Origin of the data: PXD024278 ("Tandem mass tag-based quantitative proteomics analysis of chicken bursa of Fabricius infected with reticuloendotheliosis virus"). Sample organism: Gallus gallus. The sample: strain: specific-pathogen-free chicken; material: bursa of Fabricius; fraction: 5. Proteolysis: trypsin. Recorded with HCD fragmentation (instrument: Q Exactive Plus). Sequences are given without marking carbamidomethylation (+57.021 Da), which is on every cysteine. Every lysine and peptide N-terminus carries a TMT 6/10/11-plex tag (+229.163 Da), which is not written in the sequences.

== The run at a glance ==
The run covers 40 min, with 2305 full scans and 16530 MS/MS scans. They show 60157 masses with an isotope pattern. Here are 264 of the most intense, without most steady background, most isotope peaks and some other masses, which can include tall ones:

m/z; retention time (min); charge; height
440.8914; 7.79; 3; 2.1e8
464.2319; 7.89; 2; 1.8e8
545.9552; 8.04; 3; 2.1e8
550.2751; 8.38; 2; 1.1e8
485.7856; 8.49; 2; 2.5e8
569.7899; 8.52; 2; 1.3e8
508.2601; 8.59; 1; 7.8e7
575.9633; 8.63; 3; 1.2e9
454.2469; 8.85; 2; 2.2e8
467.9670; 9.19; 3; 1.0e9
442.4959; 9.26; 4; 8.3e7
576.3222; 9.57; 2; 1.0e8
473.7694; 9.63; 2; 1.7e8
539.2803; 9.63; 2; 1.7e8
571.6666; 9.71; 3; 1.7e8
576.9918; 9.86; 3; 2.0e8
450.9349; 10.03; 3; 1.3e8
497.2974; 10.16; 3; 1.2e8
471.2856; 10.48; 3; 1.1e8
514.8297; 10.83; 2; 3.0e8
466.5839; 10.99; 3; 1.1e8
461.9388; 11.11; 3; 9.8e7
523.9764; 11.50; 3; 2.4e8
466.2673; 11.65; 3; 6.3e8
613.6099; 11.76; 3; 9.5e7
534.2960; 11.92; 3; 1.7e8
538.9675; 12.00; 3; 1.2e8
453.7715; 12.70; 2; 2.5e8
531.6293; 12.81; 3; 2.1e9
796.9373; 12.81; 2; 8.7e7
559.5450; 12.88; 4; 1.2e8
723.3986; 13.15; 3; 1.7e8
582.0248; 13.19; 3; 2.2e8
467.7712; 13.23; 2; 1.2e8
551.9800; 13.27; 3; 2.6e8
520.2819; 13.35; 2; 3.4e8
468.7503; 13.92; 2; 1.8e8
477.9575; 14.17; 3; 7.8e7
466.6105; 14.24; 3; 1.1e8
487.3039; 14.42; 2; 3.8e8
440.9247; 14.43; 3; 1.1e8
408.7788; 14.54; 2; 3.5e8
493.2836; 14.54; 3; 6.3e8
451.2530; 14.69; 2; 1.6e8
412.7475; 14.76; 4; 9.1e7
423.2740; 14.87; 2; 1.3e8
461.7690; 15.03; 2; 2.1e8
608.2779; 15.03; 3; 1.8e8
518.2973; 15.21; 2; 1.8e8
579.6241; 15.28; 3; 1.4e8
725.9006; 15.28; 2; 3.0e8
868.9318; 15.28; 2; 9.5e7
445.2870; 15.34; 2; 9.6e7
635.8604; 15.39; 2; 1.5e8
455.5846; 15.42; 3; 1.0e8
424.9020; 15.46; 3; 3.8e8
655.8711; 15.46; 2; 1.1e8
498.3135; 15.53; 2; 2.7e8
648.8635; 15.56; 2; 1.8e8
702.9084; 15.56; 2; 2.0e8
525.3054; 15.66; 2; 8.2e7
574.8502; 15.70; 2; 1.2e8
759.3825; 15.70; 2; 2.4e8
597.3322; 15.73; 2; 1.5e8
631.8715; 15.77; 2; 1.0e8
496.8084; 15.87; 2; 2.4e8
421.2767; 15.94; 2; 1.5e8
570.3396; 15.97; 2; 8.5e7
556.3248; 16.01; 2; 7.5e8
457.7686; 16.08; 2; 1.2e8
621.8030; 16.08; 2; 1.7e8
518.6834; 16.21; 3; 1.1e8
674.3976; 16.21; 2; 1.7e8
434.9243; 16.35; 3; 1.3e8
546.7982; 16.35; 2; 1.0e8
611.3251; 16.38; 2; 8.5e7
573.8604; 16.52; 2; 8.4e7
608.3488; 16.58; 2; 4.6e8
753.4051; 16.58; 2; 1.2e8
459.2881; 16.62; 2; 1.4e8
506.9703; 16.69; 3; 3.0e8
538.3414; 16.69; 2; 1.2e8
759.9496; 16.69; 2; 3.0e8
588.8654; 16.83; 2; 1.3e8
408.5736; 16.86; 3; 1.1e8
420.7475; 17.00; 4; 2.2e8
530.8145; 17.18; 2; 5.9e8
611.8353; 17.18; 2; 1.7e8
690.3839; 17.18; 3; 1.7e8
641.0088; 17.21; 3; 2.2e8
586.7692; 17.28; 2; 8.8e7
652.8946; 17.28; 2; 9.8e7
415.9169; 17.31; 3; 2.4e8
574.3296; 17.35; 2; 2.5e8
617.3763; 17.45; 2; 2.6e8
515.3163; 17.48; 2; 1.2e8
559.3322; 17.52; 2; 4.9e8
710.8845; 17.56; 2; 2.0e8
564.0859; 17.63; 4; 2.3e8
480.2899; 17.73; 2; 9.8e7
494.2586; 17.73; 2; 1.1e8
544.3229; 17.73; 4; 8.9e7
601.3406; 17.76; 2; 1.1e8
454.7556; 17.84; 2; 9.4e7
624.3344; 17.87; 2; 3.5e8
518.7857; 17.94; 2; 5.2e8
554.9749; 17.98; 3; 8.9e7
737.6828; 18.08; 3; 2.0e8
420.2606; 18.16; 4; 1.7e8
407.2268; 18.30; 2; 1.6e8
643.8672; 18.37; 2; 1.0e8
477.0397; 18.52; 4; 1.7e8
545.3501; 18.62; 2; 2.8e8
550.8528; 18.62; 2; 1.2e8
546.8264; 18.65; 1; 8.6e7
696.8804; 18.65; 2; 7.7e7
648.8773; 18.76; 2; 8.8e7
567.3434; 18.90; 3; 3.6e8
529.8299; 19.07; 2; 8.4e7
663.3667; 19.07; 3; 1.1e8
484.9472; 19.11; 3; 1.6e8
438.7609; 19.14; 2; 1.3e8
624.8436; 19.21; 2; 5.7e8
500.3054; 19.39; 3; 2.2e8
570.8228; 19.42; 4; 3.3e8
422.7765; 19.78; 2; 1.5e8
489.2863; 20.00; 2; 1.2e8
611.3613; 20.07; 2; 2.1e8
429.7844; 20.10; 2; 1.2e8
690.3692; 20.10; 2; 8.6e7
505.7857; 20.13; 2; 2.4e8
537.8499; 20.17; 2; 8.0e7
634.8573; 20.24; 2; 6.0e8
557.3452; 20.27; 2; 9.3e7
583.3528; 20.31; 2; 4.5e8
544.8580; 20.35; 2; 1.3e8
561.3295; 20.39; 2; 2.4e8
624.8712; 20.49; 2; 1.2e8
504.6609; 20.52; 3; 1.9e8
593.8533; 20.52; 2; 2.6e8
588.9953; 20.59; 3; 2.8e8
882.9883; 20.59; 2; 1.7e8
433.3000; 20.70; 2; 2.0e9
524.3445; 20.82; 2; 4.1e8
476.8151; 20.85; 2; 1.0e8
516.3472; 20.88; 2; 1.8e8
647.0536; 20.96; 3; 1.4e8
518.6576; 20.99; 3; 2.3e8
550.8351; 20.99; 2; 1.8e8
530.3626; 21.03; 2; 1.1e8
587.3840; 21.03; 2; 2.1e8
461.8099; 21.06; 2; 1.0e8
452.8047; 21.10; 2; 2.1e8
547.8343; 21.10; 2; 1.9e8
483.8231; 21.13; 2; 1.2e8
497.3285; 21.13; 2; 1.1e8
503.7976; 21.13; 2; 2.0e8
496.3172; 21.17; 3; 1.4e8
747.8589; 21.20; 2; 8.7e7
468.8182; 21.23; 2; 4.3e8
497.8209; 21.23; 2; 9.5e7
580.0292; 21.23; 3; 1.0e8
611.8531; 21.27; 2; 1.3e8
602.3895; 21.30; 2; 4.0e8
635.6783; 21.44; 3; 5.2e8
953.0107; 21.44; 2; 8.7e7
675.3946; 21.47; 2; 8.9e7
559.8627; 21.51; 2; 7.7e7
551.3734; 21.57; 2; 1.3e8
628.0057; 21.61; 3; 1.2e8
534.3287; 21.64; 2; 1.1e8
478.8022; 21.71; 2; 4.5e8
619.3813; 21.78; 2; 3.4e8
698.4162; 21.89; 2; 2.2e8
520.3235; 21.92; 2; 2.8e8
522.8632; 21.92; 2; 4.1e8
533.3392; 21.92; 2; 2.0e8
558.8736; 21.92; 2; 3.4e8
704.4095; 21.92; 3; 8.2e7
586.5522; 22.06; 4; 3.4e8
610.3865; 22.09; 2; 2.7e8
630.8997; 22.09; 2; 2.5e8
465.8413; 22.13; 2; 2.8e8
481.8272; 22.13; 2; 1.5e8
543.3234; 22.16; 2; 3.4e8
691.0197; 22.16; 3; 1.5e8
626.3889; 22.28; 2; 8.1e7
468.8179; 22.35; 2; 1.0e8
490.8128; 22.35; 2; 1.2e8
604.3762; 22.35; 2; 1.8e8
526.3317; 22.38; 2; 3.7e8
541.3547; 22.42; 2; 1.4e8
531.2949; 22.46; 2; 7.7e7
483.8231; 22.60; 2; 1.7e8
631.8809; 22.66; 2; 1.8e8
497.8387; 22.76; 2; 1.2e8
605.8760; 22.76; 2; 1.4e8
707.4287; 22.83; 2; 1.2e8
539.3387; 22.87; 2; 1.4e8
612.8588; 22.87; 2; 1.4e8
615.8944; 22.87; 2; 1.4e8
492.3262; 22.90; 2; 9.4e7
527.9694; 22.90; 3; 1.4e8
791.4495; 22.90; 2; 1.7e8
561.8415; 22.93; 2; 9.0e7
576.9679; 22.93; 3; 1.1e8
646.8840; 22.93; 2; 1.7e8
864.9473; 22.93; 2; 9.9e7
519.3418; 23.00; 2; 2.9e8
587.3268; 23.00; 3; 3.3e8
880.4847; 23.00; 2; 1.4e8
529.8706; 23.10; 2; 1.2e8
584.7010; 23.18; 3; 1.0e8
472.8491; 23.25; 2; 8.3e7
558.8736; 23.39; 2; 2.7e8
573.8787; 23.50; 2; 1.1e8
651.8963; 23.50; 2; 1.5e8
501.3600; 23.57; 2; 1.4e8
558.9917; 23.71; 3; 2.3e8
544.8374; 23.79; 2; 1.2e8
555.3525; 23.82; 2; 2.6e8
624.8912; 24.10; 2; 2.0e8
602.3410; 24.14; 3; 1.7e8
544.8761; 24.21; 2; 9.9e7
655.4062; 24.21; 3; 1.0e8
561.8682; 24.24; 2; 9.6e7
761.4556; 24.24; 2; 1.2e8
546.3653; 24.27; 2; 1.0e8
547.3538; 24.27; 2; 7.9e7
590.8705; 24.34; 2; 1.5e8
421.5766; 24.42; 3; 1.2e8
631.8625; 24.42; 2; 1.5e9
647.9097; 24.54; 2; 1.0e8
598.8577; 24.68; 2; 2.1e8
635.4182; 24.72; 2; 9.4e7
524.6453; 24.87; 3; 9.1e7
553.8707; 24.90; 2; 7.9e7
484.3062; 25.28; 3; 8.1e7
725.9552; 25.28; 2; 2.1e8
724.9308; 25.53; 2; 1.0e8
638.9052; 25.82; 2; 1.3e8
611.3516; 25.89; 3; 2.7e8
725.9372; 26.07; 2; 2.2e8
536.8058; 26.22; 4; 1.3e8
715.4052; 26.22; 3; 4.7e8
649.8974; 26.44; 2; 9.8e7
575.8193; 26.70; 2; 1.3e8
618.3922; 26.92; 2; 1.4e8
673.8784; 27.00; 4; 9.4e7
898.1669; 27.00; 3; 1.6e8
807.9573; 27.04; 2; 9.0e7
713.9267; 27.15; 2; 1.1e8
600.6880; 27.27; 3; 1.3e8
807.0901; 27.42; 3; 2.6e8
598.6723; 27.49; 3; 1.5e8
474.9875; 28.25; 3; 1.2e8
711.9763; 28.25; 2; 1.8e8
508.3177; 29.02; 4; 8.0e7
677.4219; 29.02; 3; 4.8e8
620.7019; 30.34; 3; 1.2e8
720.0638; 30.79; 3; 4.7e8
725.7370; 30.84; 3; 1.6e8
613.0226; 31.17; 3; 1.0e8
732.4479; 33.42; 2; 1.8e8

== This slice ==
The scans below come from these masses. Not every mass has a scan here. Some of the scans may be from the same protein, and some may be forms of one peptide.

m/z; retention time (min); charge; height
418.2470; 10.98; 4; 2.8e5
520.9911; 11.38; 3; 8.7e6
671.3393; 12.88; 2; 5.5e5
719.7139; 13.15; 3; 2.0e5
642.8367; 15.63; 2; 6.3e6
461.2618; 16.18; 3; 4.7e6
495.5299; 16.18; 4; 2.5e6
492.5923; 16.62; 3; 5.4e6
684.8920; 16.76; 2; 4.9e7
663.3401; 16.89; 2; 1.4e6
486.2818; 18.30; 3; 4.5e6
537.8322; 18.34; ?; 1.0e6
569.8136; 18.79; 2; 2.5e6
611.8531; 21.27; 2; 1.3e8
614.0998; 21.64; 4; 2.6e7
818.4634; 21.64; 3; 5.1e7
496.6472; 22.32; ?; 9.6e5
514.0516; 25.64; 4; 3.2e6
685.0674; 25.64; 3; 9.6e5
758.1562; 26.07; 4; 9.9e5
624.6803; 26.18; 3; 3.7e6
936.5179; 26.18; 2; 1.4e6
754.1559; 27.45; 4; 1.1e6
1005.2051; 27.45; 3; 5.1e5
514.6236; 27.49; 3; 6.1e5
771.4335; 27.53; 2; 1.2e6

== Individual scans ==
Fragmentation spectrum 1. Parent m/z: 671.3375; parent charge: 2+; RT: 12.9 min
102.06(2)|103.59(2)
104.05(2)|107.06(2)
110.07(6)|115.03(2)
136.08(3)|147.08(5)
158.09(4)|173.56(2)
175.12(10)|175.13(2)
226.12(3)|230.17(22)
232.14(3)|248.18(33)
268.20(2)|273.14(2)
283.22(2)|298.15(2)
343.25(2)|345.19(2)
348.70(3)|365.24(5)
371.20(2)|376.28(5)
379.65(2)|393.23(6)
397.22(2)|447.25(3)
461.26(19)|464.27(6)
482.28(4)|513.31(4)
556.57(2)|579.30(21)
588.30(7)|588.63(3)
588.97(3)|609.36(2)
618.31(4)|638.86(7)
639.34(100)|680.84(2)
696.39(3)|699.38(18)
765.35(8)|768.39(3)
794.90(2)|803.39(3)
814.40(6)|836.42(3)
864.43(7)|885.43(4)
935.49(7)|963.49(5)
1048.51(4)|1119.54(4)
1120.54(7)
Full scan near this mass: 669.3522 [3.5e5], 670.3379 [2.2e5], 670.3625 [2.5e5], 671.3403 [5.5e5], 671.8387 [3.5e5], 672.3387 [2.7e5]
Peak identities: [(175.12, "y1+ +R"), (232.14, "y2+ +G"), (393.23, "b1+ +Y"), (464.27, "b2+ +A"), (579.30, "b3+ +D"), (765.35, "b5+ +GE"), (864.43, "b6+ +V"), (963.49, "b7+ +V"), (158.09, "y1-NH3+"), (699.38, "y7-CH4SO+"), (814.40, "y8-CH4SO+"), (618.31, "b4-H2O+"), (365.24, "a1+"), (935.49, "a7+"), (639.34, "parent-CH4SO++"), (102.06, "Imm-E"), (104.05, "Imm-M"), (136.08, "Imm-Y"), (230.17, "intact tag")]
ID: YADGEVVM(+15.99)GR (99%)

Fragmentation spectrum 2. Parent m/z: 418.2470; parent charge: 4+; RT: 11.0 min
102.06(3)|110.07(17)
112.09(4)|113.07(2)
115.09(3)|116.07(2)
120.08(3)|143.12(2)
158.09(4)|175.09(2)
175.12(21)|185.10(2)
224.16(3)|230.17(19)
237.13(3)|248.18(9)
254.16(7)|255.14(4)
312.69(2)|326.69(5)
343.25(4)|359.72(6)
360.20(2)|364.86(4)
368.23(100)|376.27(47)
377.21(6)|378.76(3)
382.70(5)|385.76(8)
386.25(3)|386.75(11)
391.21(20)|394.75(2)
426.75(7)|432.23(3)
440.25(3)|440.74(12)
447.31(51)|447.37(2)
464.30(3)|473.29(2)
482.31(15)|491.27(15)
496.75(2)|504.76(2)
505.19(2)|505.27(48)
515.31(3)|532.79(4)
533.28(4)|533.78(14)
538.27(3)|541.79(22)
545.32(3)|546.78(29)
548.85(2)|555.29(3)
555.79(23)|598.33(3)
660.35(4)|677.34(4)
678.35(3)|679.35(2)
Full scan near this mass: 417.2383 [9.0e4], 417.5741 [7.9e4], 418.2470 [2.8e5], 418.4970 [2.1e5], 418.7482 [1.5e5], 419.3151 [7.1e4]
Peak identities: [(376.27, "y1+ +K"), (447.31, "y2+ +A"), (224.16, "y2++"), (515.31, "b2+ +ER"), (326.69, "b3++ +H"), (391.21, "b4++ +E"), (440.74, "b5++ +V"), (505.27, "b6++ +E"), (555.79, "b7++ +T"), (432.23, "b9+++ +LA"), (382.70, "b4-NH3++"), (496.75, "b6-NH3++"), (546.78, "b7-H2O++"), (102.06, "Imm-E"), (110.07, "Imm-H"), (112.09, "Imm-R-NH3"), (230.17, "intact tag")]
ID: ERHEVETLAK (99%)

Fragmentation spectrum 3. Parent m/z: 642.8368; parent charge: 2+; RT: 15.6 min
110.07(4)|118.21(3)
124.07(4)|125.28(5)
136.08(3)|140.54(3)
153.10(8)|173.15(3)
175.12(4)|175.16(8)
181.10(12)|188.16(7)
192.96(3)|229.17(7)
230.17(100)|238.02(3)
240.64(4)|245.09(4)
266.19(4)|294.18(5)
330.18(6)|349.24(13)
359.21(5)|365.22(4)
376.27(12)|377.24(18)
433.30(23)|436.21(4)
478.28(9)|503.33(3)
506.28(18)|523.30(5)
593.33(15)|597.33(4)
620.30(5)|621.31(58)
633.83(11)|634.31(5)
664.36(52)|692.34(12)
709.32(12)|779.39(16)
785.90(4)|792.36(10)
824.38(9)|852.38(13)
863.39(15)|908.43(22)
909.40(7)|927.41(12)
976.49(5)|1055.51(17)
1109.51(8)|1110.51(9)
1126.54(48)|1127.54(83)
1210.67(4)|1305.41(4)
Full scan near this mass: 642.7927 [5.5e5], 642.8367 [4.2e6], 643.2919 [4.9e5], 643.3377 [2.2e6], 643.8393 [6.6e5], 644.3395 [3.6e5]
Peak identities: [(376.27, "y1+ +K"), (433.30, "y2+ +G"), (593.33, "y3+ +C"), (664.36, "y4+ +A"), (779.39, "y5+ +D"), (908.43, "y6+ +E"), (377.24, "b1+ +F"), (506.28, "b2+ +E"), (621.31, "b3+ +D"), (692.34, "b4+ +A"), (852.38, "b5+ +C"), (349.24, "a1+"), (478.28, "a2+"), (824.38, "a5+"), (633.83, "parent-H2O++"), (230.17, "intact tag")]
ID: FEDACGK (99%)

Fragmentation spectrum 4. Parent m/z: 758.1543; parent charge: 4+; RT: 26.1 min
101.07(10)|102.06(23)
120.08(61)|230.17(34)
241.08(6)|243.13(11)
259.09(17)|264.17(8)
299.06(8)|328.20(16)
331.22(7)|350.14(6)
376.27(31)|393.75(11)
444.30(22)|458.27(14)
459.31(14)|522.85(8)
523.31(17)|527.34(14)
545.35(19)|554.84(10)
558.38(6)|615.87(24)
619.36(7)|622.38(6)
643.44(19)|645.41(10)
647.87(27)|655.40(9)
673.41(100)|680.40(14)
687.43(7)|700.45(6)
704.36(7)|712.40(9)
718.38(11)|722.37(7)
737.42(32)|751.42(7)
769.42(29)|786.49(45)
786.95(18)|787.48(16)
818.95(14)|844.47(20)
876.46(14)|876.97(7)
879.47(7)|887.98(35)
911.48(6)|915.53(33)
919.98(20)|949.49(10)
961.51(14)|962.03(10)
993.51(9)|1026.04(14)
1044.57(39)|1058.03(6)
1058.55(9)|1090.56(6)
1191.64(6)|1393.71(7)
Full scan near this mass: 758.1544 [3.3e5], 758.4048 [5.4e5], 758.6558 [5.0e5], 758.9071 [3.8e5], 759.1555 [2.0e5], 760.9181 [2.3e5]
Peak identities: [(376.27, "y1+ +K"), (523.31, "y2+ +M(+15.99)"), (622.38, "y3+ +V"), (751.42, "y4+ +E"), (554.84, "y5++ +K"), (619.36, "y6++ +E"), (647.87, "y7++ +G"), (712.40, "y8++ +E"), (769.42, "y9++ +N"), (818.95, "y10++ +V"), (876.46, "y11++ +D"), (919.98, "y12++ +S"), (993.51, "y13++ +F"), (1058.03, "y14++ +E"), (331.22, "b1+ +T"), (444.30, "b2+ +I"), (545.35, "b3+ +T"), (673.41, "b4+ +Q"), (786.49, "b5+ +I"), (915.53, "b6+ +E"), (1044.57, "b7+ +E"), (1191.64, "b8+ +F"), (1393.71, "b10+ +SD"), (459.31, "y2-CH4SO+"), (558.38, "y3-CH4SO+"), (687.43, "y4-CH4SO+"), (522.85, "y5-CH4SO++"), (615.87, "y7-CH4SO++"), (680.40, "y8-CH4SO++"), (737.42, "y9-CH4SO++"), (786.95, "y10-CH4SO++"), (844.47, "y11-CH4SO++"), (887.98, "y12-CH4SO++"), (911.48, "y12-NH3++"), (961.51, "y13-CH4SO++"), (1026.04, "y14-CH4SO++"), (527.34, "b3-H2O+"), (655.40, "b4-H2O+"), (645.41, "a4+"), (241.08, "internal EE-H2O"), (243.13, "internal IE"), (259.09, "internal EE"), (350.14, "internal FSD"), (101.07, "Imm-Q"), (102.06, "Imm-E"), (120.08, "Imm-F"), (230.17, "intact tag")]
ID: TITQIEEFSDVNEGEKEVM(+15.99)K (99%)

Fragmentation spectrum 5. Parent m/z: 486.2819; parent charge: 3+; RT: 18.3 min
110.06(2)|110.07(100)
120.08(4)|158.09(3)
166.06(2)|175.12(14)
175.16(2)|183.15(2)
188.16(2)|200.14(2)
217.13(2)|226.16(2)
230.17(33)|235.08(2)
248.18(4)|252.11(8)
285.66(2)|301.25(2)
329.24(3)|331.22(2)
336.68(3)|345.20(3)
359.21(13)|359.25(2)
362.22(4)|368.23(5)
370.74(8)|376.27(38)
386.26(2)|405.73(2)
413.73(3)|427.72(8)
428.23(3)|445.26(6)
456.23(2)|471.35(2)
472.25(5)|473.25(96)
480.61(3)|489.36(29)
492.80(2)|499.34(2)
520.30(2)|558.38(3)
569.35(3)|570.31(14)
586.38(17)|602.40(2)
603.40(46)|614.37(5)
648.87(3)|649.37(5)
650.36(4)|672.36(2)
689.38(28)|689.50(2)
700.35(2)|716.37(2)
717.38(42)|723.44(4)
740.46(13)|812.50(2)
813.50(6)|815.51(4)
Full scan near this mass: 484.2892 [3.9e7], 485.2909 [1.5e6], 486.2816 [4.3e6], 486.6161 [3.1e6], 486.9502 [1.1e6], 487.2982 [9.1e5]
Peak identities: [(376.27, "y1+ +K"), (489.36, "y2+ +L"), (603.40, "y3+ +N"), (740.46, "y4+ +H"), (370.74, "y4++"), (492.80, "y6++ +PF"), (359.21, "b1+ +E"), (473.25, "b2+ +N"), (570.31, "b3+ +P"), (717.38, "b4+ +F"), (427.72, "b5++ +H"), (359.25, "y1-NH3+"), (471.35, "y2-H2O+"), (586.38, "y3-NH3+"), (723.44, "y4-NH3+"), (362.22, "y4-NH3++"), (456.23, "b2-NH3+"), (700.35, "b4-NH3+"), (331.22, "a1+"), (445.26, "a2+"), (689.38, "a4+"), (480.61, "parent-NH3+++"), (252.11, "internal HN"), (110.07, "Imm-H"), (120.08, "Imm-F"), (230.17, "intact tag")]
ID: ENPFHNLK (99%)

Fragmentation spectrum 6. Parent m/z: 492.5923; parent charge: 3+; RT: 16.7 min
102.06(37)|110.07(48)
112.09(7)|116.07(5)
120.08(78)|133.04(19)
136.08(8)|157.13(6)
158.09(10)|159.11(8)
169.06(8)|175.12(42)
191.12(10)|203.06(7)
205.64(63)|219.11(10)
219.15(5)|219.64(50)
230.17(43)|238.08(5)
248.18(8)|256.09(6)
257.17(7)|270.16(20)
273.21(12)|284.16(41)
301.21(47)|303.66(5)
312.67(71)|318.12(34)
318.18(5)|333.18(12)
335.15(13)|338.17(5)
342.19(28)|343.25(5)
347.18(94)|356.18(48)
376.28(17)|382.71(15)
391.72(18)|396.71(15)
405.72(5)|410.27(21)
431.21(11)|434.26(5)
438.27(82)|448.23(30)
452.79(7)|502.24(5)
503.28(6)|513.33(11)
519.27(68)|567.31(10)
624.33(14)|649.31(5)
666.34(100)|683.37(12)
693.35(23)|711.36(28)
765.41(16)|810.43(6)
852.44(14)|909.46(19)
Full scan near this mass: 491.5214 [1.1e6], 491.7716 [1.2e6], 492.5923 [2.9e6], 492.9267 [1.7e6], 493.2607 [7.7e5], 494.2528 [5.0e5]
Peak identities: [(175.12, "y1+ +R"), (335.15, "y2+ +C"), (448.23, "y3+ +L"), (519.27, "y4+ +A"), (666.34, "y5+ +F"), (765.41, "y6+ +V"), (852.44, "y7+ +S"), (909.46, "y8+ +G"), (301.21, "b1+ +A"), (438.27, "b2+ +H"), (219.64, "b2++"), (567.31, "b3+ +E"), (284.16, "b3++"), (624.33, "b4+ +G"), (312.67, "b4++"), (711.36, "b5+ +S"), (356.18, "b5++"), (810.43, "b6+ +V"), (405.72, "b6++"), (158.09, "y1-NH3+"), (318.12, "y2-NH3+"), (431.21, "y3-NH3+"), (502.24, "y4-NH3+"), (649.31, "y5-NH3+"), (303.66, "b4-H2O++"), (693.35, "b5-H2O+"), (347.18, "b5-H2O++"), (396.71, "b6-H2O++"), (273.21, "a1+"), (410.27, "a2+"), (683.37, "a5+"), (191.12, "internal FA-CO"), (219.11, "internal FA"), (318.18, "internal VFA"), (102.06, "Imm-E"), (110.07, "Imm-H"), (112.09, "Imm-R-NH3"), (120.08, "Imm-F"), (133.04, "Imm-C(cam)"), (230.17, "intact tag")]
ID: AHEGSVFALCR (99%)

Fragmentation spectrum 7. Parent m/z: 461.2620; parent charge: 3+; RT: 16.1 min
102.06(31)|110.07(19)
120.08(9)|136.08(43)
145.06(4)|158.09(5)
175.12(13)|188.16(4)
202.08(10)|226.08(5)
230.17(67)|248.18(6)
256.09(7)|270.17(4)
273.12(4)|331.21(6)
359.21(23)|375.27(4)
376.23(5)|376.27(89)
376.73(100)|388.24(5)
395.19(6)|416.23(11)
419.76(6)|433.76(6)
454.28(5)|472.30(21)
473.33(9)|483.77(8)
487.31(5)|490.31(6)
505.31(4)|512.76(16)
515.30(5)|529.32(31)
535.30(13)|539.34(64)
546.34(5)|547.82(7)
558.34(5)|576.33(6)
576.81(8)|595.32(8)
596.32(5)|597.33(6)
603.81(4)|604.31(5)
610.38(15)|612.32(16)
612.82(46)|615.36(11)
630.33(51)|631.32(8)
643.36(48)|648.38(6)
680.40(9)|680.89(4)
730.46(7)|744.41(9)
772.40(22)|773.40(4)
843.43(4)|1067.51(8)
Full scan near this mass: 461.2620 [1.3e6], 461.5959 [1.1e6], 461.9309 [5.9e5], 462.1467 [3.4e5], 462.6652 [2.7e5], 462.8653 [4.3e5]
Peak identities: [(376.27, "y1+ +K"), (539.34, "y2+ +Y"), (270.17, "y2++"), (610.38, "y3+ +A"), (359.21, "b1+ +E"), (472.30, "b2+ +L"), (529.32, "b3+ +G"), (643.36, "b4+ +N"), (772.40, "b5+ +E"), (843.43, "b6+ +A"), (454.28, "b2-H2O+"), (331.21, "a1+"), (615.36, "a4+"), (744.41, "a5+"), (102.06, "Imm-E"), (136.08, "Imm-Y"), (230.17, "intact tag")]
ID: ELGNEAYK (99%)

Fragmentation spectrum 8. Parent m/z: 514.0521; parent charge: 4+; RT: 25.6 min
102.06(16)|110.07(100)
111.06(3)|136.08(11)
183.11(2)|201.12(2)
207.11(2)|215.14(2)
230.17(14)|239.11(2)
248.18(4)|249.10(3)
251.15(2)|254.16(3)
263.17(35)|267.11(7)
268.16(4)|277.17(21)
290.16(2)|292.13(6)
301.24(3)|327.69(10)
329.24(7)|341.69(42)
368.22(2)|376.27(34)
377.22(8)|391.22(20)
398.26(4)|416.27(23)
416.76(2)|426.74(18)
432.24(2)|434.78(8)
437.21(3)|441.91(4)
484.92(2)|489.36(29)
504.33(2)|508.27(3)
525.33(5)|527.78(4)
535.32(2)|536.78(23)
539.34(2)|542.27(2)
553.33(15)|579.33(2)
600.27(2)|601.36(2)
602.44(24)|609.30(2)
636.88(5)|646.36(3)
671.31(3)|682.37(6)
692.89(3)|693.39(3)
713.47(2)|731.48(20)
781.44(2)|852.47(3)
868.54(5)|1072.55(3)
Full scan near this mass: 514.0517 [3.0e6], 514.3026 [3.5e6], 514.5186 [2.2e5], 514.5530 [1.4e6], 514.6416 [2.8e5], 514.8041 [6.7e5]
Peak identities: [(376.27, "y1+ +K"), (489.36, "y2+ +L"), (602.44, "y3+ +L"), (731.48, "y4+ +E"), (868.54, "y5+ +H"), (434.78, "y5++"), (601.36, "y8++ +YGL"), (636.88, "y9++ +A"), (329.24, "b1+ +V"), (416.27, "b2+ +S"), (553.33, "b3+ +H"), (277.17, "b3++"), (682.37, "b4+ +E"), (341.69, "b4++"), (781.44, "b5+ +V"), (391.22, "b5++"), (852.47, "b6+ +A"), (426.74, "b6++"), (508.27, "b7++ +Y"), (1072.55, "b8+ +G"), (536.78, "b8++"), (713.47, "y4-H2O+"), (398.26, "b2-H2O+"), (535.32, "b3-H2O+"), (268.16, "b3-H2O++"), (527.78, "b8-H2O++"), (301.24, "a1+"), (525.33, "a3+"), (239.11, "internal HE-CO"), (249.10, "internal HE-H2O"), (251.15, "internal LH"), (267.11, "internal HE"), (292.13, "internal AYG"), (437.21, "internal HEVA"), (102.06, "Imm-E"), (110.07, "Imm-H"), (136.08, "Imm-Y"), (230.17, "intact tag")]
ID: VSHEVAYGLHELLK (99%)

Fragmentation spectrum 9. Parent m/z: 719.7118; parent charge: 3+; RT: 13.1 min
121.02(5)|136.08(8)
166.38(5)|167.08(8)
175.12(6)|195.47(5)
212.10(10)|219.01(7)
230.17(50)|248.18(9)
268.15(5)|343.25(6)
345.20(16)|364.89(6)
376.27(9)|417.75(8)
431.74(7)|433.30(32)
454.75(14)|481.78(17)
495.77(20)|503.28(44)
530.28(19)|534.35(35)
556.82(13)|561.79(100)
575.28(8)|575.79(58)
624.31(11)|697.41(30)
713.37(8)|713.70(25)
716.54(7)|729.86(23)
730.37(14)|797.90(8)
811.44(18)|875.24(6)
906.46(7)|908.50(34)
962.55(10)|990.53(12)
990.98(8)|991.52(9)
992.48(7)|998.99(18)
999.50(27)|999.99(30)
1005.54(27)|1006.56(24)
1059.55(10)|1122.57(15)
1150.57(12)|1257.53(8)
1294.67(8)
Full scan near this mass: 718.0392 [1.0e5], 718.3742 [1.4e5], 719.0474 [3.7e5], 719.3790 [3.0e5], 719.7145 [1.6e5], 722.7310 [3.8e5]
Peak identities: [(376.27, "y1+ +K"), (433.30, "y2+ +G"), (534.35, "y3+ +T"), (697.41, "y4+ +Y"), (811.44, "y5+ +N"), (908.50, "y6+ +P"), (454.75, "y6++"), (1005.54, "y7+ +P"), (503.28, "y7++"), (345.20, "b1+ +D"), (431.74, "b3++ +KC"), (990.53, "b4+ +Q"), (495.77, "b4++"), (1150.57, "b5+ +C"), (575.79, "b5++"), (624.31, "b6++ +P"), (729.86, "b8++ +PN"), (962.55, "a4+"), (1122.57, "a5+"), (713.37, "parent-NH3+++"), (212.10, "internal PN"), (136.08, "Imm-Y"), (230.17, "intact tag"), (713.70, "parent-NH3+++ isotope")]
ID: DKCQCPPNYTGK isolated at M+2 (99%)

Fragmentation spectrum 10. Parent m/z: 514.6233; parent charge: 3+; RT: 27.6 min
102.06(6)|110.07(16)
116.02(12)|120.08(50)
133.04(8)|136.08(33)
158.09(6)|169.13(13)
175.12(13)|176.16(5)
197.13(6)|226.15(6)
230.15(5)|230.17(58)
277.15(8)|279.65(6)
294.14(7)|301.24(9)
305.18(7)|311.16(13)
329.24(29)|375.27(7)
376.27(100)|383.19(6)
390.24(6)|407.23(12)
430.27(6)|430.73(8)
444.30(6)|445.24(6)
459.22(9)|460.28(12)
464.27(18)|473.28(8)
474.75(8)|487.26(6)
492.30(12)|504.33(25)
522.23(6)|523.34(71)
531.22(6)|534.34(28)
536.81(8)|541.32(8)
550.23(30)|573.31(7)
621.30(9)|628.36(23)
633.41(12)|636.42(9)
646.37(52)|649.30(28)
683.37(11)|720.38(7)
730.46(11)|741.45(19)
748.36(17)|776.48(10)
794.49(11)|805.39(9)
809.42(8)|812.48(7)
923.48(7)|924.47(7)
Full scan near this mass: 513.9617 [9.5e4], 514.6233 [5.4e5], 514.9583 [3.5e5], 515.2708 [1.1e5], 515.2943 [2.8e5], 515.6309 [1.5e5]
Peak identities: [(376.27, "y1+ +K"), (523.34, "y2+ +F"), (636.42, "y3+ +L"), (794.49, "y5+ +GT"), (550.23, "b2+ +CC"), (649.30, "b3+ +V"), (748.36, "b4+ +V"), (805.39, "b5+ +G"), (776.48, "y5-H2O+"), (522.23, "a2+"), (621.30, "a3+"), (120.08, "Imm-F"), (133.04, "Imm-C(cam)"), (230.17, "intact tag")]
ID: CCVVGTLFK (99%)
Apparently also in the isolation window: VMPALAPVGTK, charge 3, m/z 514.65; its peaks: b2+ 460.28, y3+ 534.34, b4+ 628.36, y4+ 633.41, y5+ 730.46, b5+ 741.45, b6+ 812.48

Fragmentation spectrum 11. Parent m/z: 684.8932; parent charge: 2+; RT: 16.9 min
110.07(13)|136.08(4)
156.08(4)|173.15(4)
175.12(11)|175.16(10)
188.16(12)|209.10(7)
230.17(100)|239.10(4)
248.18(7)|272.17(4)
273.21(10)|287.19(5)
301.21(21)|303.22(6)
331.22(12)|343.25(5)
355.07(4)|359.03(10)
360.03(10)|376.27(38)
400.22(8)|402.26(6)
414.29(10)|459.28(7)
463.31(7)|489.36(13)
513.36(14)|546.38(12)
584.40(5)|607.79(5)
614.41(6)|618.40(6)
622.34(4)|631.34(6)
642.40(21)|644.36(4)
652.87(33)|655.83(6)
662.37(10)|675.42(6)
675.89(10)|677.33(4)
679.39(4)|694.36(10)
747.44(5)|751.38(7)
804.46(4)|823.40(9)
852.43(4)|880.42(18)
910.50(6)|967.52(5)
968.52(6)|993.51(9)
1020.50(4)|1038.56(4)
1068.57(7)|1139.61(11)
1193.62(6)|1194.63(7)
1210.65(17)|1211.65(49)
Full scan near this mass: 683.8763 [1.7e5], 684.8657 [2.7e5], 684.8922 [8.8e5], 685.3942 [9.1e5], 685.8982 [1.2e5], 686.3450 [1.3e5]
Peak identities: [(376.27, "y1+ +K"), (489.36, "y2+ +L"), (546.38, "y3+ +G"), (675.42, "y4+ +E"), (804.46, "y5+ +E"), (967.52, "y6+ +Y"), (1068.57, "y7+ +T"), (301.21, "b1+ +A"), (402.26, "b2+ +T"), (694.36, "b4+ +YE"), (823.40, "b5+ +E"), (880.42, "b6+ +G"), (993.51, "b7+ +L"), (273.21, "a1+"), (675.89, "parent-H2O++"), (136.08, "Imm-Y"), (230.17, "intact tag")]
ID: ATYEEGLK (99%)

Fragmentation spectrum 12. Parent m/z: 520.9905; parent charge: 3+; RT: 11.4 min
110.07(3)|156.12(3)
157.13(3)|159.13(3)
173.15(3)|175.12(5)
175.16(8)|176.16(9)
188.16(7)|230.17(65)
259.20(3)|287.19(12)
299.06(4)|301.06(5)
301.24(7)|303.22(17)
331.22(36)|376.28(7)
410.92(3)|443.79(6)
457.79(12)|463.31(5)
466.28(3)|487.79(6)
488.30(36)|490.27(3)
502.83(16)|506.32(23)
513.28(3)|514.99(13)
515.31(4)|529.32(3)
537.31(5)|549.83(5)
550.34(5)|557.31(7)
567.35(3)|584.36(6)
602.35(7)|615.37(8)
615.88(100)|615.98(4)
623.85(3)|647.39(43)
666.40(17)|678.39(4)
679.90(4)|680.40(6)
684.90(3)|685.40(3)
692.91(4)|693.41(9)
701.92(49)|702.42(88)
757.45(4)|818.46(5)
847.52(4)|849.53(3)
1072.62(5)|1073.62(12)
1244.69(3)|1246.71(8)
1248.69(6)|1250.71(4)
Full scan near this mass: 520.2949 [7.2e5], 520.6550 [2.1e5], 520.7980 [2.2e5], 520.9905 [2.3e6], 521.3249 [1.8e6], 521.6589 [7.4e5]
Peak identities: [(376.28, "y1+ +K"), (463.31, "y2+ +S"), (550.34, "y3+ +S"), (647.39, "y4+ +P"), (502.83, "y5++ +K"), (567.35, "y6++ +E"), (615.88, "y7++ +P"), (410.92, "y7+++"), (331.22, "b1+ +T"), (557.31, "b3+ +PE"), (457.79, "b4++ +K"), (506.32, "b5++ +P"), (549.83, "b6++ +S"), (303.22, "a1+"), (529.32, "a3+"), (514.99, "parent-H2O+++"), (515.31, "parent-NH3+++"), (584.36, "internal PEK"), (230.17, "intact tag")]
ID: TPEKPSSK (99%)

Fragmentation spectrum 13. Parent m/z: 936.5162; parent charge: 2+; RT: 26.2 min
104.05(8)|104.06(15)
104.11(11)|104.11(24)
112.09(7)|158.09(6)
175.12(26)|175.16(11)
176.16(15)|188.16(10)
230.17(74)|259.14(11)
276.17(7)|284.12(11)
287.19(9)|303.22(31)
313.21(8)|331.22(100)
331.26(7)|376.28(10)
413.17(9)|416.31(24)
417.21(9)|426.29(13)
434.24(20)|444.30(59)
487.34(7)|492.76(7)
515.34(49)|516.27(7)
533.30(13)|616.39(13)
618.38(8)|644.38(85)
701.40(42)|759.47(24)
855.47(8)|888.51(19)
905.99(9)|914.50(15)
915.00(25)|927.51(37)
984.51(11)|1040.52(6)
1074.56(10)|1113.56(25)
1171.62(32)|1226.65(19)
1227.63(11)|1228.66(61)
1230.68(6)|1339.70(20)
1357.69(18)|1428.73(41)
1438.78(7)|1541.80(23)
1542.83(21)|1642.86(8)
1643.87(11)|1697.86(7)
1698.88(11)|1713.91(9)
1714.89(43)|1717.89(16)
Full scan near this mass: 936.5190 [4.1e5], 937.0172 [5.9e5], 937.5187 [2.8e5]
Peak identities: [(175.12, "y1+ +R"), (276.17, "y2+ +T"), (434.24, "y4+ +GT"), (533.30, "y5+ +V"), (759.47, "y7+ +LL"), (888.51, "y8+ +E"), (1171.62, "y11+ +PGE"), (1228.66, "y12+ +G"), (1357.69, "y13+ +E"), (1428.73, "y14+ +A"), (1541.80, "y15+ +I"), (331.22, "b1+ +T"), (444.30, "b2+ +I"), (515.34, "b3+ +A"), (644.38, "b4+ +E"), (701.40, "b5+ +G"), (855.47, "b7+ +PG"), (984.51, "b8+ +E"), (1113.56, "b9+ +E"), (1226.65, "b10+ +L"), (1438.78, "b12+ +LV"), (158.09, "y1-NH3+"), (259.14, "y2-NH3+"), (417.21, "y4-NH3+"), (516.27, "y5-NH3+"), (426.29, "b2-H2O+"), (303.22, "a1+"), (416.31, "a2+"), (487.34, "a3+"), (616.39, "a4+"), (927.51, "parent-H2O++"), (284.12, "internal EGP"), (413.17, "internal PGEE"), (112.09, "Imm-R-NH3"), (230.17, "intact tag")]
ID: TIAEGPGEELLVGTTR (99%)

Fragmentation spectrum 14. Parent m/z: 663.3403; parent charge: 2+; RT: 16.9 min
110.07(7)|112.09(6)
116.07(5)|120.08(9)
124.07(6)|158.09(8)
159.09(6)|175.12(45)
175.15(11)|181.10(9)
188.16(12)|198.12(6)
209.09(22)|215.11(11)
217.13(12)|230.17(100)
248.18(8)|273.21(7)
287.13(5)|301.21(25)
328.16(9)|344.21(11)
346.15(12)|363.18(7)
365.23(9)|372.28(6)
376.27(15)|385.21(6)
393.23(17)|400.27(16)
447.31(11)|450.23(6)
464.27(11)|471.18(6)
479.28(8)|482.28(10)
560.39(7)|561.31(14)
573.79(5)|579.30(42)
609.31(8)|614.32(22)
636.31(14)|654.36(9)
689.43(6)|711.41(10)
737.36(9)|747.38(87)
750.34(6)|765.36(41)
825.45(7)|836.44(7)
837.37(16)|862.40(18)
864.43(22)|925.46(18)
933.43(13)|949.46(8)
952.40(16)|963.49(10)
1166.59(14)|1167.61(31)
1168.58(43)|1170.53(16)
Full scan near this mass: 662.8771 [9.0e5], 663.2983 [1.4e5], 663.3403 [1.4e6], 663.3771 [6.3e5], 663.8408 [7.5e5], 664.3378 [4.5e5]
Against scan 1, the neutral mass is about 15.99 Da lighter. The peaks in common include scan 1's b1+, b2+, b3+, b5+, b6+, b7+ and y1+.
Peak identities: [(175.12, "y1+ +R"), (363.18, "y3+ +MG"), (561.31, "y5+ +VV"), (747.38, "y7+ +GE"), (862.40, "y8+ +D"), (933.43, "y9+ +A"), (393.23, "b1+ +Y"), (464.27, "b2+ +A"), (579.30, "b3+ +D"), (636.31, "b4+ +G"), (765.36, "b5+ +E"), (864.43, "b6+ +V"), (963.49, "b7+ +V"), (158.09, "y1-NH3+"), (215.11, "y2-NH3+"), (346.15, "y3-NH3+"), (365.23, "a1+"), (737.36, "a5+"), (112.09, "Imm-R-NH3"), (230.17, "intact tag")]
ID: YADGEVVMGR (99%)

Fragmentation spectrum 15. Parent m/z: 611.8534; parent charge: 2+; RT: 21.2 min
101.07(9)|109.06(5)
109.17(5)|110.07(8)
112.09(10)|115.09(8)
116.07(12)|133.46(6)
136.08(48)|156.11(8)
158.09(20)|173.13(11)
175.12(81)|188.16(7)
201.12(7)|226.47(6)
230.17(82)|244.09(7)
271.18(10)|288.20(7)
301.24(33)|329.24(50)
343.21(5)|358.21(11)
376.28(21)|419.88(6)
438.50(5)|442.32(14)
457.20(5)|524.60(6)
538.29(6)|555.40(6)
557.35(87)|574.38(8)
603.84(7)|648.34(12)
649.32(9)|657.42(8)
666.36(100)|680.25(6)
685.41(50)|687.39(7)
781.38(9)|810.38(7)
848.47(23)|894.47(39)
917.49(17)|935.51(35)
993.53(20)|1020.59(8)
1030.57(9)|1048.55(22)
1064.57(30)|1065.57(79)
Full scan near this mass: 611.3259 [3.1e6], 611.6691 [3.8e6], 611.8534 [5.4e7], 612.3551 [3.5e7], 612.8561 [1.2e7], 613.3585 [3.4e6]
Peak identities: [(175.12, "y1+ +R"), (288.20, "y2+ +L"), (538.29, "y4+ +YS"), (666.36, "y5+ +Q"), (781.38, "y6+ +D"), (894.47, "y7+ +L"), (329.24, "b1+ +V"), (442.32, "b2+ +L"), (557.35, "b3+ +D"), (685.41, "b4+ +Q"), (848.47, "b5+ +Y"), (935.51, "b6+ +S"), (158.09, "y1-NH3+"), (271.18, "y2-NH3+"), (358.21, "y3-NH3+"), (648.34, "y5-H2O+"), (649.32, "y5-NH3+"), (917.49, "b6-H2O+"), (1030.57, "b7-H2O+"), (301.24, "a1+"), (657.42, "a4+"), (173.13, "internal SL-CO"), (201.12, "internal SL"), (244.09, "internal DQ"), (101.07, "Imm-Q"), (112.09, "Imm-R-NH3"), (136.08, "Imm-Y"), (230.17, "intact tag")]
ID: VLDQYSLR (99%)

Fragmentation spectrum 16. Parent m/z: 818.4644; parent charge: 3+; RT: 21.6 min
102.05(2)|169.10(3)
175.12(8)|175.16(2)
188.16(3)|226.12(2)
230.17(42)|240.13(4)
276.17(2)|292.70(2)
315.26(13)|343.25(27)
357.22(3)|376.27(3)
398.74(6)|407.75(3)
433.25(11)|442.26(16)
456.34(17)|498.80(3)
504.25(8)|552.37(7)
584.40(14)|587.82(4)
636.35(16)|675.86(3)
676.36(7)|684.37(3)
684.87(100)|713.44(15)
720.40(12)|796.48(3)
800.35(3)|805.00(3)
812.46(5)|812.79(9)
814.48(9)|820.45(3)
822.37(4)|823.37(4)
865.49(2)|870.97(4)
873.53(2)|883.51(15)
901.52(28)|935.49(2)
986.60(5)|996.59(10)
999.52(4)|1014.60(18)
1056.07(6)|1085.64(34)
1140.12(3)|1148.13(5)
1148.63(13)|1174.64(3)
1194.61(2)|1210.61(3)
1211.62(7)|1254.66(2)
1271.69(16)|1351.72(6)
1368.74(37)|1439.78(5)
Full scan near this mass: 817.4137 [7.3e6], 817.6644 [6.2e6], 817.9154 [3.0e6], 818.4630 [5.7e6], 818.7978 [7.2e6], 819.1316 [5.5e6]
Peak identities: [(175.12, "y1+ +R"), (276.17, "y2+ +T"), (504.25, "y4+ +NN"), (1174.64, "y8+"), (587.82, "y8++"), (1271.69, "y9+ +P"), (636.35, "y9++"), (1368.74, "y10+ +P"), (684.87, "y10++"), (1439.78, "y11+ +A"), (720.40, "y11++"), (820.45, "y13++ +SL"), (870.97, "y14++ +T"), (935.49, "y15++ +E"), (999.52, "y16++ +Q"), (1056.07, "y17++ +I"), (343.25, "b1+ +I"), (456.34, "b2+ +I"), (584.40, "b3+ +Q"), (713.44, "b4+ +E"), (814.48, "b5+ +T"), (901.52, "b6+ +S"), (1014.60, "b7+ +L"), (1085.64, "b8+ +A"), (800.35, "y7-NH3+"), (1254.66, "y9-NH3+"), (1351.72, "y10-NH3+"), (675.86, "y10-H2O++"), (676.36, "y10-NH3++"), (796.48, "b5-H2O+"), (883.51, "b6-H2O+"), (996.59, "b7-H2O+"), (315.26, "a1+"), (986.60, "a7+"), (812.46, "parent-H2O+++"), (812.79, "parent-NH3+++"), (169.10, "internal AP"), (552.37, "internal PPK"), (865.49, "internal PPKPSE"), (102.05, "Imm-E"), (230.17, "intact tag")]
ID: IIQETSLAPPKPSENNTR (99%)

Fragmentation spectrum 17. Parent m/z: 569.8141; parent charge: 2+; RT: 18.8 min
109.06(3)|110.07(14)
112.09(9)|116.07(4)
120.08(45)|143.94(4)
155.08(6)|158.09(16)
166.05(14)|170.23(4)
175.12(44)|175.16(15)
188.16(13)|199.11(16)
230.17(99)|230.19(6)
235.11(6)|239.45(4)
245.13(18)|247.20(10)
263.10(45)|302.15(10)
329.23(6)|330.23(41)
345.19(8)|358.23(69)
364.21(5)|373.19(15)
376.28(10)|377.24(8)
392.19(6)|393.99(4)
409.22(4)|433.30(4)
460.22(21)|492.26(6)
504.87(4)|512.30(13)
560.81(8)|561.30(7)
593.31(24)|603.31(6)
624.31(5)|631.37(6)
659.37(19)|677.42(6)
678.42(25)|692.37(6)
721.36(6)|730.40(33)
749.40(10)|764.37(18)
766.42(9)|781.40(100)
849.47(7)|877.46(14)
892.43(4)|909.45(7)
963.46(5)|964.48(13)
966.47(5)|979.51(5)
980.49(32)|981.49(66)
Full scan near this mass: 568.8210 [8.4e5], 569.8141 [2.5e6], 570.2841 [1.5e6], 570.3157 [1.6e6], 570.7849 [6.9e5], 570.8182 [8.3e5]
Peak identities: [(175.12, "y1+ +R"), (409.22, "y3+ +FS"), (781.40, "y7+"), (358.23, "b1+ +Q"), (512.30, "b3+ +PG"), (659.37, "b4+ +F"), (730.40, "b5+ +A"), (877.46, "b6+ +F"), (158.09, "y1-NH3+"), (245.13, "y2-NH3+"), (392.19, "y3-NH3+"), (764.37, "y7-NH3+"), (330.23, "a1+"), (631.37, "a4+"), (560.81, "parent-H2O++"), (561.30, "parent-NH3++"), (155.08, "internal PG"), (235.11, "internal FS"), (302.15, "internal PGF"), (373.19, "internal PGFA"), (112.09, "Imm-R-NH3"), (120.08, "Imm-F"), (230.17, "intact tag")]
ID: QPGFAFSR (95%)

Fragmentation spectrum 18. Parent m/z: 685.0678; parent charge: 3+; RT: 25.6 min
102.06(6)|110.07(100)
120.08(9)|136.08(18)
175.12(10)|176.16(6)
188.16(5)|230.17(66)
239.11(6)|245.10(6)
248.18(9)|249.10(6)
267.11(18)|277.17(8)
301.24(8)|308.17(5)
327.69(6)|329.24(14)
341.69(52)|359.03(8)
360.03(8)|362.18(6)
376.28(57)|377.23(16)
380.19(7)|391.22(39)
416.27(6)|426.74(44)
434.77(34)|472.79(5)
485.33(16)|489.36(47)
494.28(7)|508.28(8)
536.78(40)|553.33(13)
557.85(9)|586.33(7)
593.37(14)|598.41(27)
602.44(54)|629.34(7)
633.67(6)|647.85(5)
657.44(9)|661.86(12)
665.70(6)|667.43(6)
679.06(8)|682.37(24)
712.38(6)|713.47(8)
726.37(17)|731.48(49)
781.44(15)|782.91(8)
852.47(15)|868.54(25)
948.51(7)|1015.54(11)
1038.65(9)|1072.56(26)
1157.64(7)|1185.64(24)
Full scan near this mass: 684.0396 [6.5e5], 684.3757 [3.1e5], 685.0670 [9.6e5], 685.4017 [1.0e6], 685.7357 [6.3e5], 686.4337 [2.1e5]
The same neutral mass as scan 8, in a different charge state and at about the same time. Recurring here: that scan's b8+, b8++, y1+, y2+, y3+, y4+, y5+ and y5++.
Peak identities: [(376.28, "y1+ +K"), (489.36, "y2+ +L"), (602.44, "y3+ +L"), (731.48, "y4+ +E"), (868.54, "y5+ +H"), (434.77, "y5++"), (1038.65, "y7+ +GL"), (329.24, "b1+ +V"), (416.27, "b2+ +S"), (553.33, "b3+ +H"), (277.17, "b3++"), (682.37, "b4+ +E"), (341.69, "b4++"), (781.44, "b5+ +V"), (391.22, "b5++"), (852.47, "b6+ +A"), (426.74, "b6++"), (1015.54, "b7+ +Y"), (508.28, "b7++"), (1072.56, "b8+ +G"), (536.78, "b8++"), (1185.64, "b9+ +L"), (661.86, "b10++ +H"), (726.37, "b11++ +E"), (782.91, "b12++ +L"), (713.47, "y4-H2O+"), (301.24, "a1+"), (679.06, "parent-H2O+++"), (239.11, "internal HE-CO"), (249.10, "internal HE-H2O"), (267.11, "internal HE"), (308.17, "internal GLH"), (362.18, "internal LHE-H2O"), (380.19, "internal LHE"), (102.06, "Imm-E"), (110.07, "Imm-H"), (136.08, "Imm-Y"), (230.17, "intact tag")]
ID: VSHEVAYGLHELLK (99%)

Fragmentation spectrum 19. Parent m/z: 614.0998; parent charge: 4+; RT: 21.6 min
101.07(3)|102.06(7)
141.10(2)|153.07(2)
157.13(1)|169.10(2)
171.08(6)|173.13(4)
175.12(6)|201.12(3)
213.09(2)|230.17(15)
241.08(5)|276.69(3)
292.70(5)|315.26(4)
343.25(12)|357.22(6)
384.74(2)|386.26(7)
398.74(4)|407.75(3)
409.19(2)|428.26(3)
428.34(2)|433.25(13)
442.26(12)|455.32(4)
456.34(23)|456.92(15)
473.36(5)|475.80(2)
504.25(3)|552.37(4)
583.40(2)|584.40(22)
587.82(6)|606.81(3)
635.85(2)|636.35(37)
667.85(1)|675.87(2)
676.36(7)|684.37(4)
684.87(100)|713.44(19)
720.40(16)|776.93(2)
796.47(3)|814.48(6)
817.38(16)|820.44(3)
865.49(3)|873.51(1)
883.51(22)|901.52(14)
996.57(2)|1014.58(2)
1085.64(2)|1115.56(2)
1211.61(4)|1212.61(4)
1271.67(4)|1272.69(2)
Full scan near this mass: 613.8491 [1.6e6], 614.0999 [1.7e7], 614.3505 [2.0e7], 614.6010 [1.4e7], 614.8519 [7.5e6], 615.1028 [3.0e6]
The same neutral mass as scan 16, in a different charge state and at about the same time. Recurring here: that scan's b8+, y1+, y4+, y8++, y9++, y10++, y11++ and y13++.
Peak identities: [(175.12, "y1+ +R"), (504.25, "y4+ +NNT"), (817.38, "y7+ +PSE"), (409.19, "y7++"), (587.82, "y8++ +K"), (636.35, "y9++ +P"), (684.87, "y10++ +P"), (456.92, "y10+++"), (720.40, "y11++ +A"), (776.93, "y12++ +L"), (820.44, "y13++ +S"), (343.25, "b1+ +I"), (456.34, "b2+ +I"), (584.40, "b3+ +Q"), (713.44, "b4+ +E"), (814.48, "b5+ +T"), (901.52, "b6+ +S"), (1085.64, "b8+ +LA"), (675.87, "y10-H2O++"), (676.36, "y10-NH3++"), (883.51, "b6-H2O+"), (315.26, "a1+"), (428.34, "a2+"), (141.10, "internal AP-CO"), (169.10, "internal AP"), (173.13, "internal SL-CO"), (201.12, "internal SL"), (552.37, "internal PPK"), (865.49, "internal PPKPSE"), (101.07, "Imm-Q"), (102.06, "Imm-E"), (230.17, "intact tag")]
ID: IIQETSLAPPKPSENNTR (99%)

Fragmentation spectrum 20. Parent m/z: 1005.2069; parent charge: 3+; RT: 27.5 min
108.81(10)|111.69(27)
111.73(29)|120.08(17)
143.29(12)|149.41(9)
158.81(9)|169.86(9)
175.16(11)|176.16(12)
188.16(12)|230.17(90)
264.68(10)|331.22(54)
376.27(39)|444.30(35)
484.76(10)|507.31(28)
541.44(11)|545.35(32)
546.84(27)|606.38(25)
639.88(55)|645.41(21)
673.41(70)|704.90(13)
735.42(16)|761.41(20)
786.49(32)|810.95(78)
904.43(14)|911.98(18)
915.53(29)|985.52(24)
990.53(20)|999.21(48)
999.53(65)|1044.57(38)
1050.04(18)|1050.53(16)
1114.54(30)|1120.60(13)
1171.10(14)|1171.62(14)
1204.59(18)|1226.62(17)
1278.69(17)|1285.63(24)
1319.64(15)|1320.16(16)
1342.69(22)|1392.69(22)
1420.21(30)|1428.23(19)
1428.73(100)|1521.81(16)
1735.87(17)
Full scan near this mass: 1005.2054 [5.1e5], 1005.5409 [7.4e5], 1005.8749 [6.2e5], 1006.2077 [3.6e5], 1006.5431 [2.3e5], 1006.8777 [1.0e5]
Relative to scan 4, this peptide measures about 15.99 Da lighter. Recurring here: that scan's b1+, b2+, b3+, b4+, b5+, b6+, b7+ and y1+. Moved by the same mass, divided by the ion's charge: that scan's y2+ to 507.31, y3+ to 606.38, y4+ to 735.42, y5++ to 546.84, y7++ to 639.88.
Peak identities: [(376.27, "y1+ +K"), (507.31, "y2+ +M"), (606.38, "y3+ +V"), (735.42, "y4+ +E"), (546.84, "y5++ +K"), (639.88, "y7++ +GE"), (1521.81, "y9+ +NE"), (761.41, "y9++"), (810.95, "y10++ +V"), (911.98, "y12++ +SD"), (985.52, "y13++ +F"), (1050.04, "y14++ +E"), (1114.54, "y15++ +E"), (1171.10, "y16++ +I"), (331.22, "b1+ +T"), (444.30, "b2+ +I"), (545.35, "b3+ +T"), (673.41, "b4+ +Q"), (786.49, "b5+ +I"), (915.53, "b6+ +E"), (1044.57, "b7+ +E"), (1278.69, "b9+ +FS"), (1735.87, "b13+"), (1204.59, "b17++"), (1226.62, "y17-NH3++"), (645.41, "a4+"), (999.21, "parent-H2O+++"), (999.53, "parent-NH3+++"), (120.08, "Imm-F"), (230.17, "intact tag")]
ID: TITQIEEFSDVNEGEKEVMK (99%)

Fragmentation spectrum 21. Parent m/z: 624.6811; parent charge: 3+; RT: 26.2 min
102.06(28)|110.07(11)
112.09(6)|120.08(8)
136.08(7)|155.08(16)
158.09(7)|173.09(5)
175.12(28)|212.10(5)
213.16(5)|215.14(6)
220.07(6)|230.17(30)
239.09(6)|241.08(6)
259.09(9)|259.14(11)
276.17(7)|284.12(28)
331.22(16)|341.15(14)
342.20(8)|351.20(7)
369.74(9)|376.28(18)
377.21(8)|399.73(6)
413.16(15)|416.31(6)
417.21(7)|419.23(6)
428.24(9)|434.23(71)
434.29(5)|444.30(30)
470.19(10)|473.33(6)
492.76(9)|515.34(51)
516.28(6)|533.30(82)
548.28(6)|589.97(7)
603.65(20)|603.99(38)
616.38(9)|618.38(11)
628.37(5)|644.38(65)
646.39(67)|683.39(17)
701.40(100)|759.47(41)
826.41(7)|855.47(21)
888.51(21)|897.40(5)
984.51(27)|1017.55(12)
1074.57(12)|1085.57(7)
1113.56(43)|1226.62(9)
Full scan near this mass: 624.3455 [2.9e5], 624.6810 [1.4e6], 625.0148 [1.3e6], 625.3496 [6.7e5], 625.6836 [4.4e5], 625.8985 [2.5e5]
Same neutral mass as scan 13, at another charge and at about the same time. Shared peaks include scan 13's b8+, b9+, y1+, y2+, y4+, y5+, y7+ and y8+.
Peak identities: [(175.12, "y1+ +R"), (276.17, "y2+ +T"), (377.21, "y3+ +T"), (434.23, "y4+ +G"), (533.30, "y5+ +V"), (646.39, "y6+ +L"), (759.47, "y7+ +L"), (888.51, "y8+ +E"), (1017.55, "y9+ +E"), (1074.57, "y10+ +G"), (331.22, "b1+ +T"), (444.30, "b2+ +I"), (515.34, "b3+ +A"), (644.38, "b4+ +E"), (701.40, "b5+ +G"), (855.47, "b7+ +PG"), (984.51, "b8+ +E"), (1113.56, "b9+ +E"), (158.09, "y1-NH3+"), (259.14, "y2-NH3+"), (417.21, "y4-NH3+"), (516.28, "y5-NH3+"), (628.37, "y6-H2O+"), (683.39, "b5-H2O+"), (416.31, "a2+"), (1085.57, "a9+"), (155.08, "internal GP"), (212.10, "internal GPG"), (213.16, "internal LV"), (241.08, "internal EE-H2O"), (259.09, "internal EE"), (284.12, "internal EGP"), (341.15, "internal EGPG"), (413.16, "internal PGEE"), (102.06, "Imm-E"), (112.09, "Imm-R-NH3"), (230.17, "intact tag")]
ID: TIAEGPGEELLVGTTR (99%)

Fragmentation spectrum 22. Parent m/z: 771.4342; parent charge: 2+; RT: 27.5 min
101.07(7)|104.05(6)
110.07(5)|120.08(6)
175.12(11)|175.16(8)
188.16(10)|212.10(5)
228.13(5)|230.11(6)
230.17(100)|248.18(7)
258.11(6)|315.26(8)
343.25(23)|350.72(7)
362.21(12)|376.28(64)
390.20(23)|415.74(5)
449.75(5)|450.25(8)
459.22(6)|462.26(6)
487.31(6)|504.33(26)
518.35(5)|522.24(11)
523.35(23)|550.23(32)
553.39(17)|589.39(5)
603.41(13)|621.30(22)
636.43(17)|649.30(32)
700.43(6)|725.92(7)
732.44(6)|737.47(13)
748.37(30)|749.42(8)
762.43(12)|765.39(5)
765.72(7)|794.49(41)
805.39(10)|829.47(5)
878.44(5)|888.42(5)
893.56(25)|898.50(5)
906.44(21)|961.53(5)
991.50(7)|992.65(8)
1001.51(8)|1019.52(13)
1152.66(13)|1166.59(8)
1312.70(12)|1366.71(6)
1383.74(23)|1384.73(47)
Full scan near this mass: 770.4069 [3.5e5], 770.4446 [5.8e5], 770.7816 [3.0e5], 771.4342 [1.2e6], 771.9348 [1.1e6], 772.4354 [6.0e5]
The same neutral mass as scan 10, in a different charge state and at about the same time. The peaks in common include that scan's b2+, b3+, b4+, b5+, y1+, y2+, y3+ and y5+.
Peak identities: [(376.28, "y1+ +K"), (523.35, "y2+ +F"), (636.43, "y3+ +L"), (737.47, "y4+ +T"), (794.49, "y5+ +G"), (893.56, "y6+ +V"), (1152.66, "y8+ +CV"), (390.20, "b1+ +C"), (550.23, "b2+ +C"), (649.30, "b3+ +V"), (748.37, "b4+ +V"), (805.39, "b5+ +G"), (906.44, "b6+ +T"), (1019.52, "b7+ +L"), (1166.59, "b8+ +F"), (888.42, "b6-H2O+"), (1001.51, "b7-H2O+"), (362.21, "a1+"), (522.24, "a2+"), (621.30, "a3+"), (878.44, "a6+"), (762.43, "parent-H2O++"), (120.08, "Imm-F"), (230.17, "intact tag")]
ID: CCVVGTLFK (99%)

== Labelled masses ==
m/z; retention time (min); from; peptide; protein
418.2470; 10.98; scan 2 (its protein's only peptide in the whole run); ERHEVETLAK; UBN2 (rests on one peptide)
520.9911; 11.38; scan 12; TPEKPSSK; LBR
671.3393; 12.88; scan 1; YADGEVVM(+15.99)GR; LBR
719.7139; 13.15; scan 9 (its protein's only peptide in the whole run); DKCQCPPNYTGK isolated at M+2; LTBP1 (rests on one peptide)
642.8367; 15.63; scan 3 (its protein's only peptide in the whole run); FEDACGK; RALBP1 (rests on one peptide)
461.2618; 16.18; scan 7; ELGNEAYK; STIP1
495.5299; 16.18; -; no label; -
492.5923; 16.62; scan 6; AHEGSVFALCR; EML3
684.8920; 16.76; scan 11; ATYEEGLK; STIP1
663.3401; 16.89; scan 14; YADGEVVMGR; LBR
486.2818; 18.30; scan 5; ENPFHNLK; TP53BP1
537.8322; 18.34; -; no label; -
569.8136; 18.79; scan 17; QPGFAFSR; SUZ12
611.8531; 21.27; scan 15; VLDQYSLR; LBR
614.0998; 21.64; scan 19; IIQETSLAPPKPSENNTR; LBR
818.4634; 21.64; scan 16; IIQETSLAPPKPSENNTR; LBR
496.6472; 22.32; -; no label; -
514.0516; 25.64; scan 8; VSHEVAYGLHELLK; GBF1
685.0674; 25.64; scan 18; VSHEVAYGLHELLK; GBF1
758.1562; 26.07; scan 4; TITQIEEFSDVNEGEKEVM(+15.99)K; SUZ12
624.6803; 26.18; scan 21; TIAEGPGEELLVGTTR; EML3
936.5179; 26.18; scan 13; TIAEGPGEELLVGTTR; EML3
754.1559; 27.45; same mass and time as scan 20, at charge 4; TITQIEEFSDVNEGEKEVMK; SUZ12
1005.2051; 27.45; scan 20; TITQIEEFSDVNEGEKEVMK; SUZ12
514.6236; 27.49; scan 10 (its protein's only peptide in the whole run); CCVVGTLFK; POLD2 (rests on one peptide)
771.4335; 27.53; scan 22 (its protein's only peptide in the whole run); CCVVGTLFK; POLD2 (rests on one peptide)

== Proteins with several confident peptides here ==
- Scans 1, 12, 14, 15, 16 and 19: 4 peptides of Delta(14)-sterol reductase LBR (LBR, P23913). These scans cover residues 6-15, 109-126, 159-166 and 189-196 of its 637 residues.
- Scans 4, 17 and 20: 2 peptides of SUZ12 polycomb repressive complex 2 subunit (SUZ12, A0A8V1ADX2). These scans cover residues 545-552 and 632-651 of its 775 residues.
- Scans 6, 13 and 21: 2 peptides of EMAP like 3 (EML3, A0A8V0XCG9). These scans cover residues 630-640 and 680-695 of its 996 residues.
- Scans 7 and 11: 2 peptides of Stress-induced-phosphoprotein 1 (STIP1, A0A8V0X7X7). These scans cover residues 100-107 and 228-235 of its 541 residues.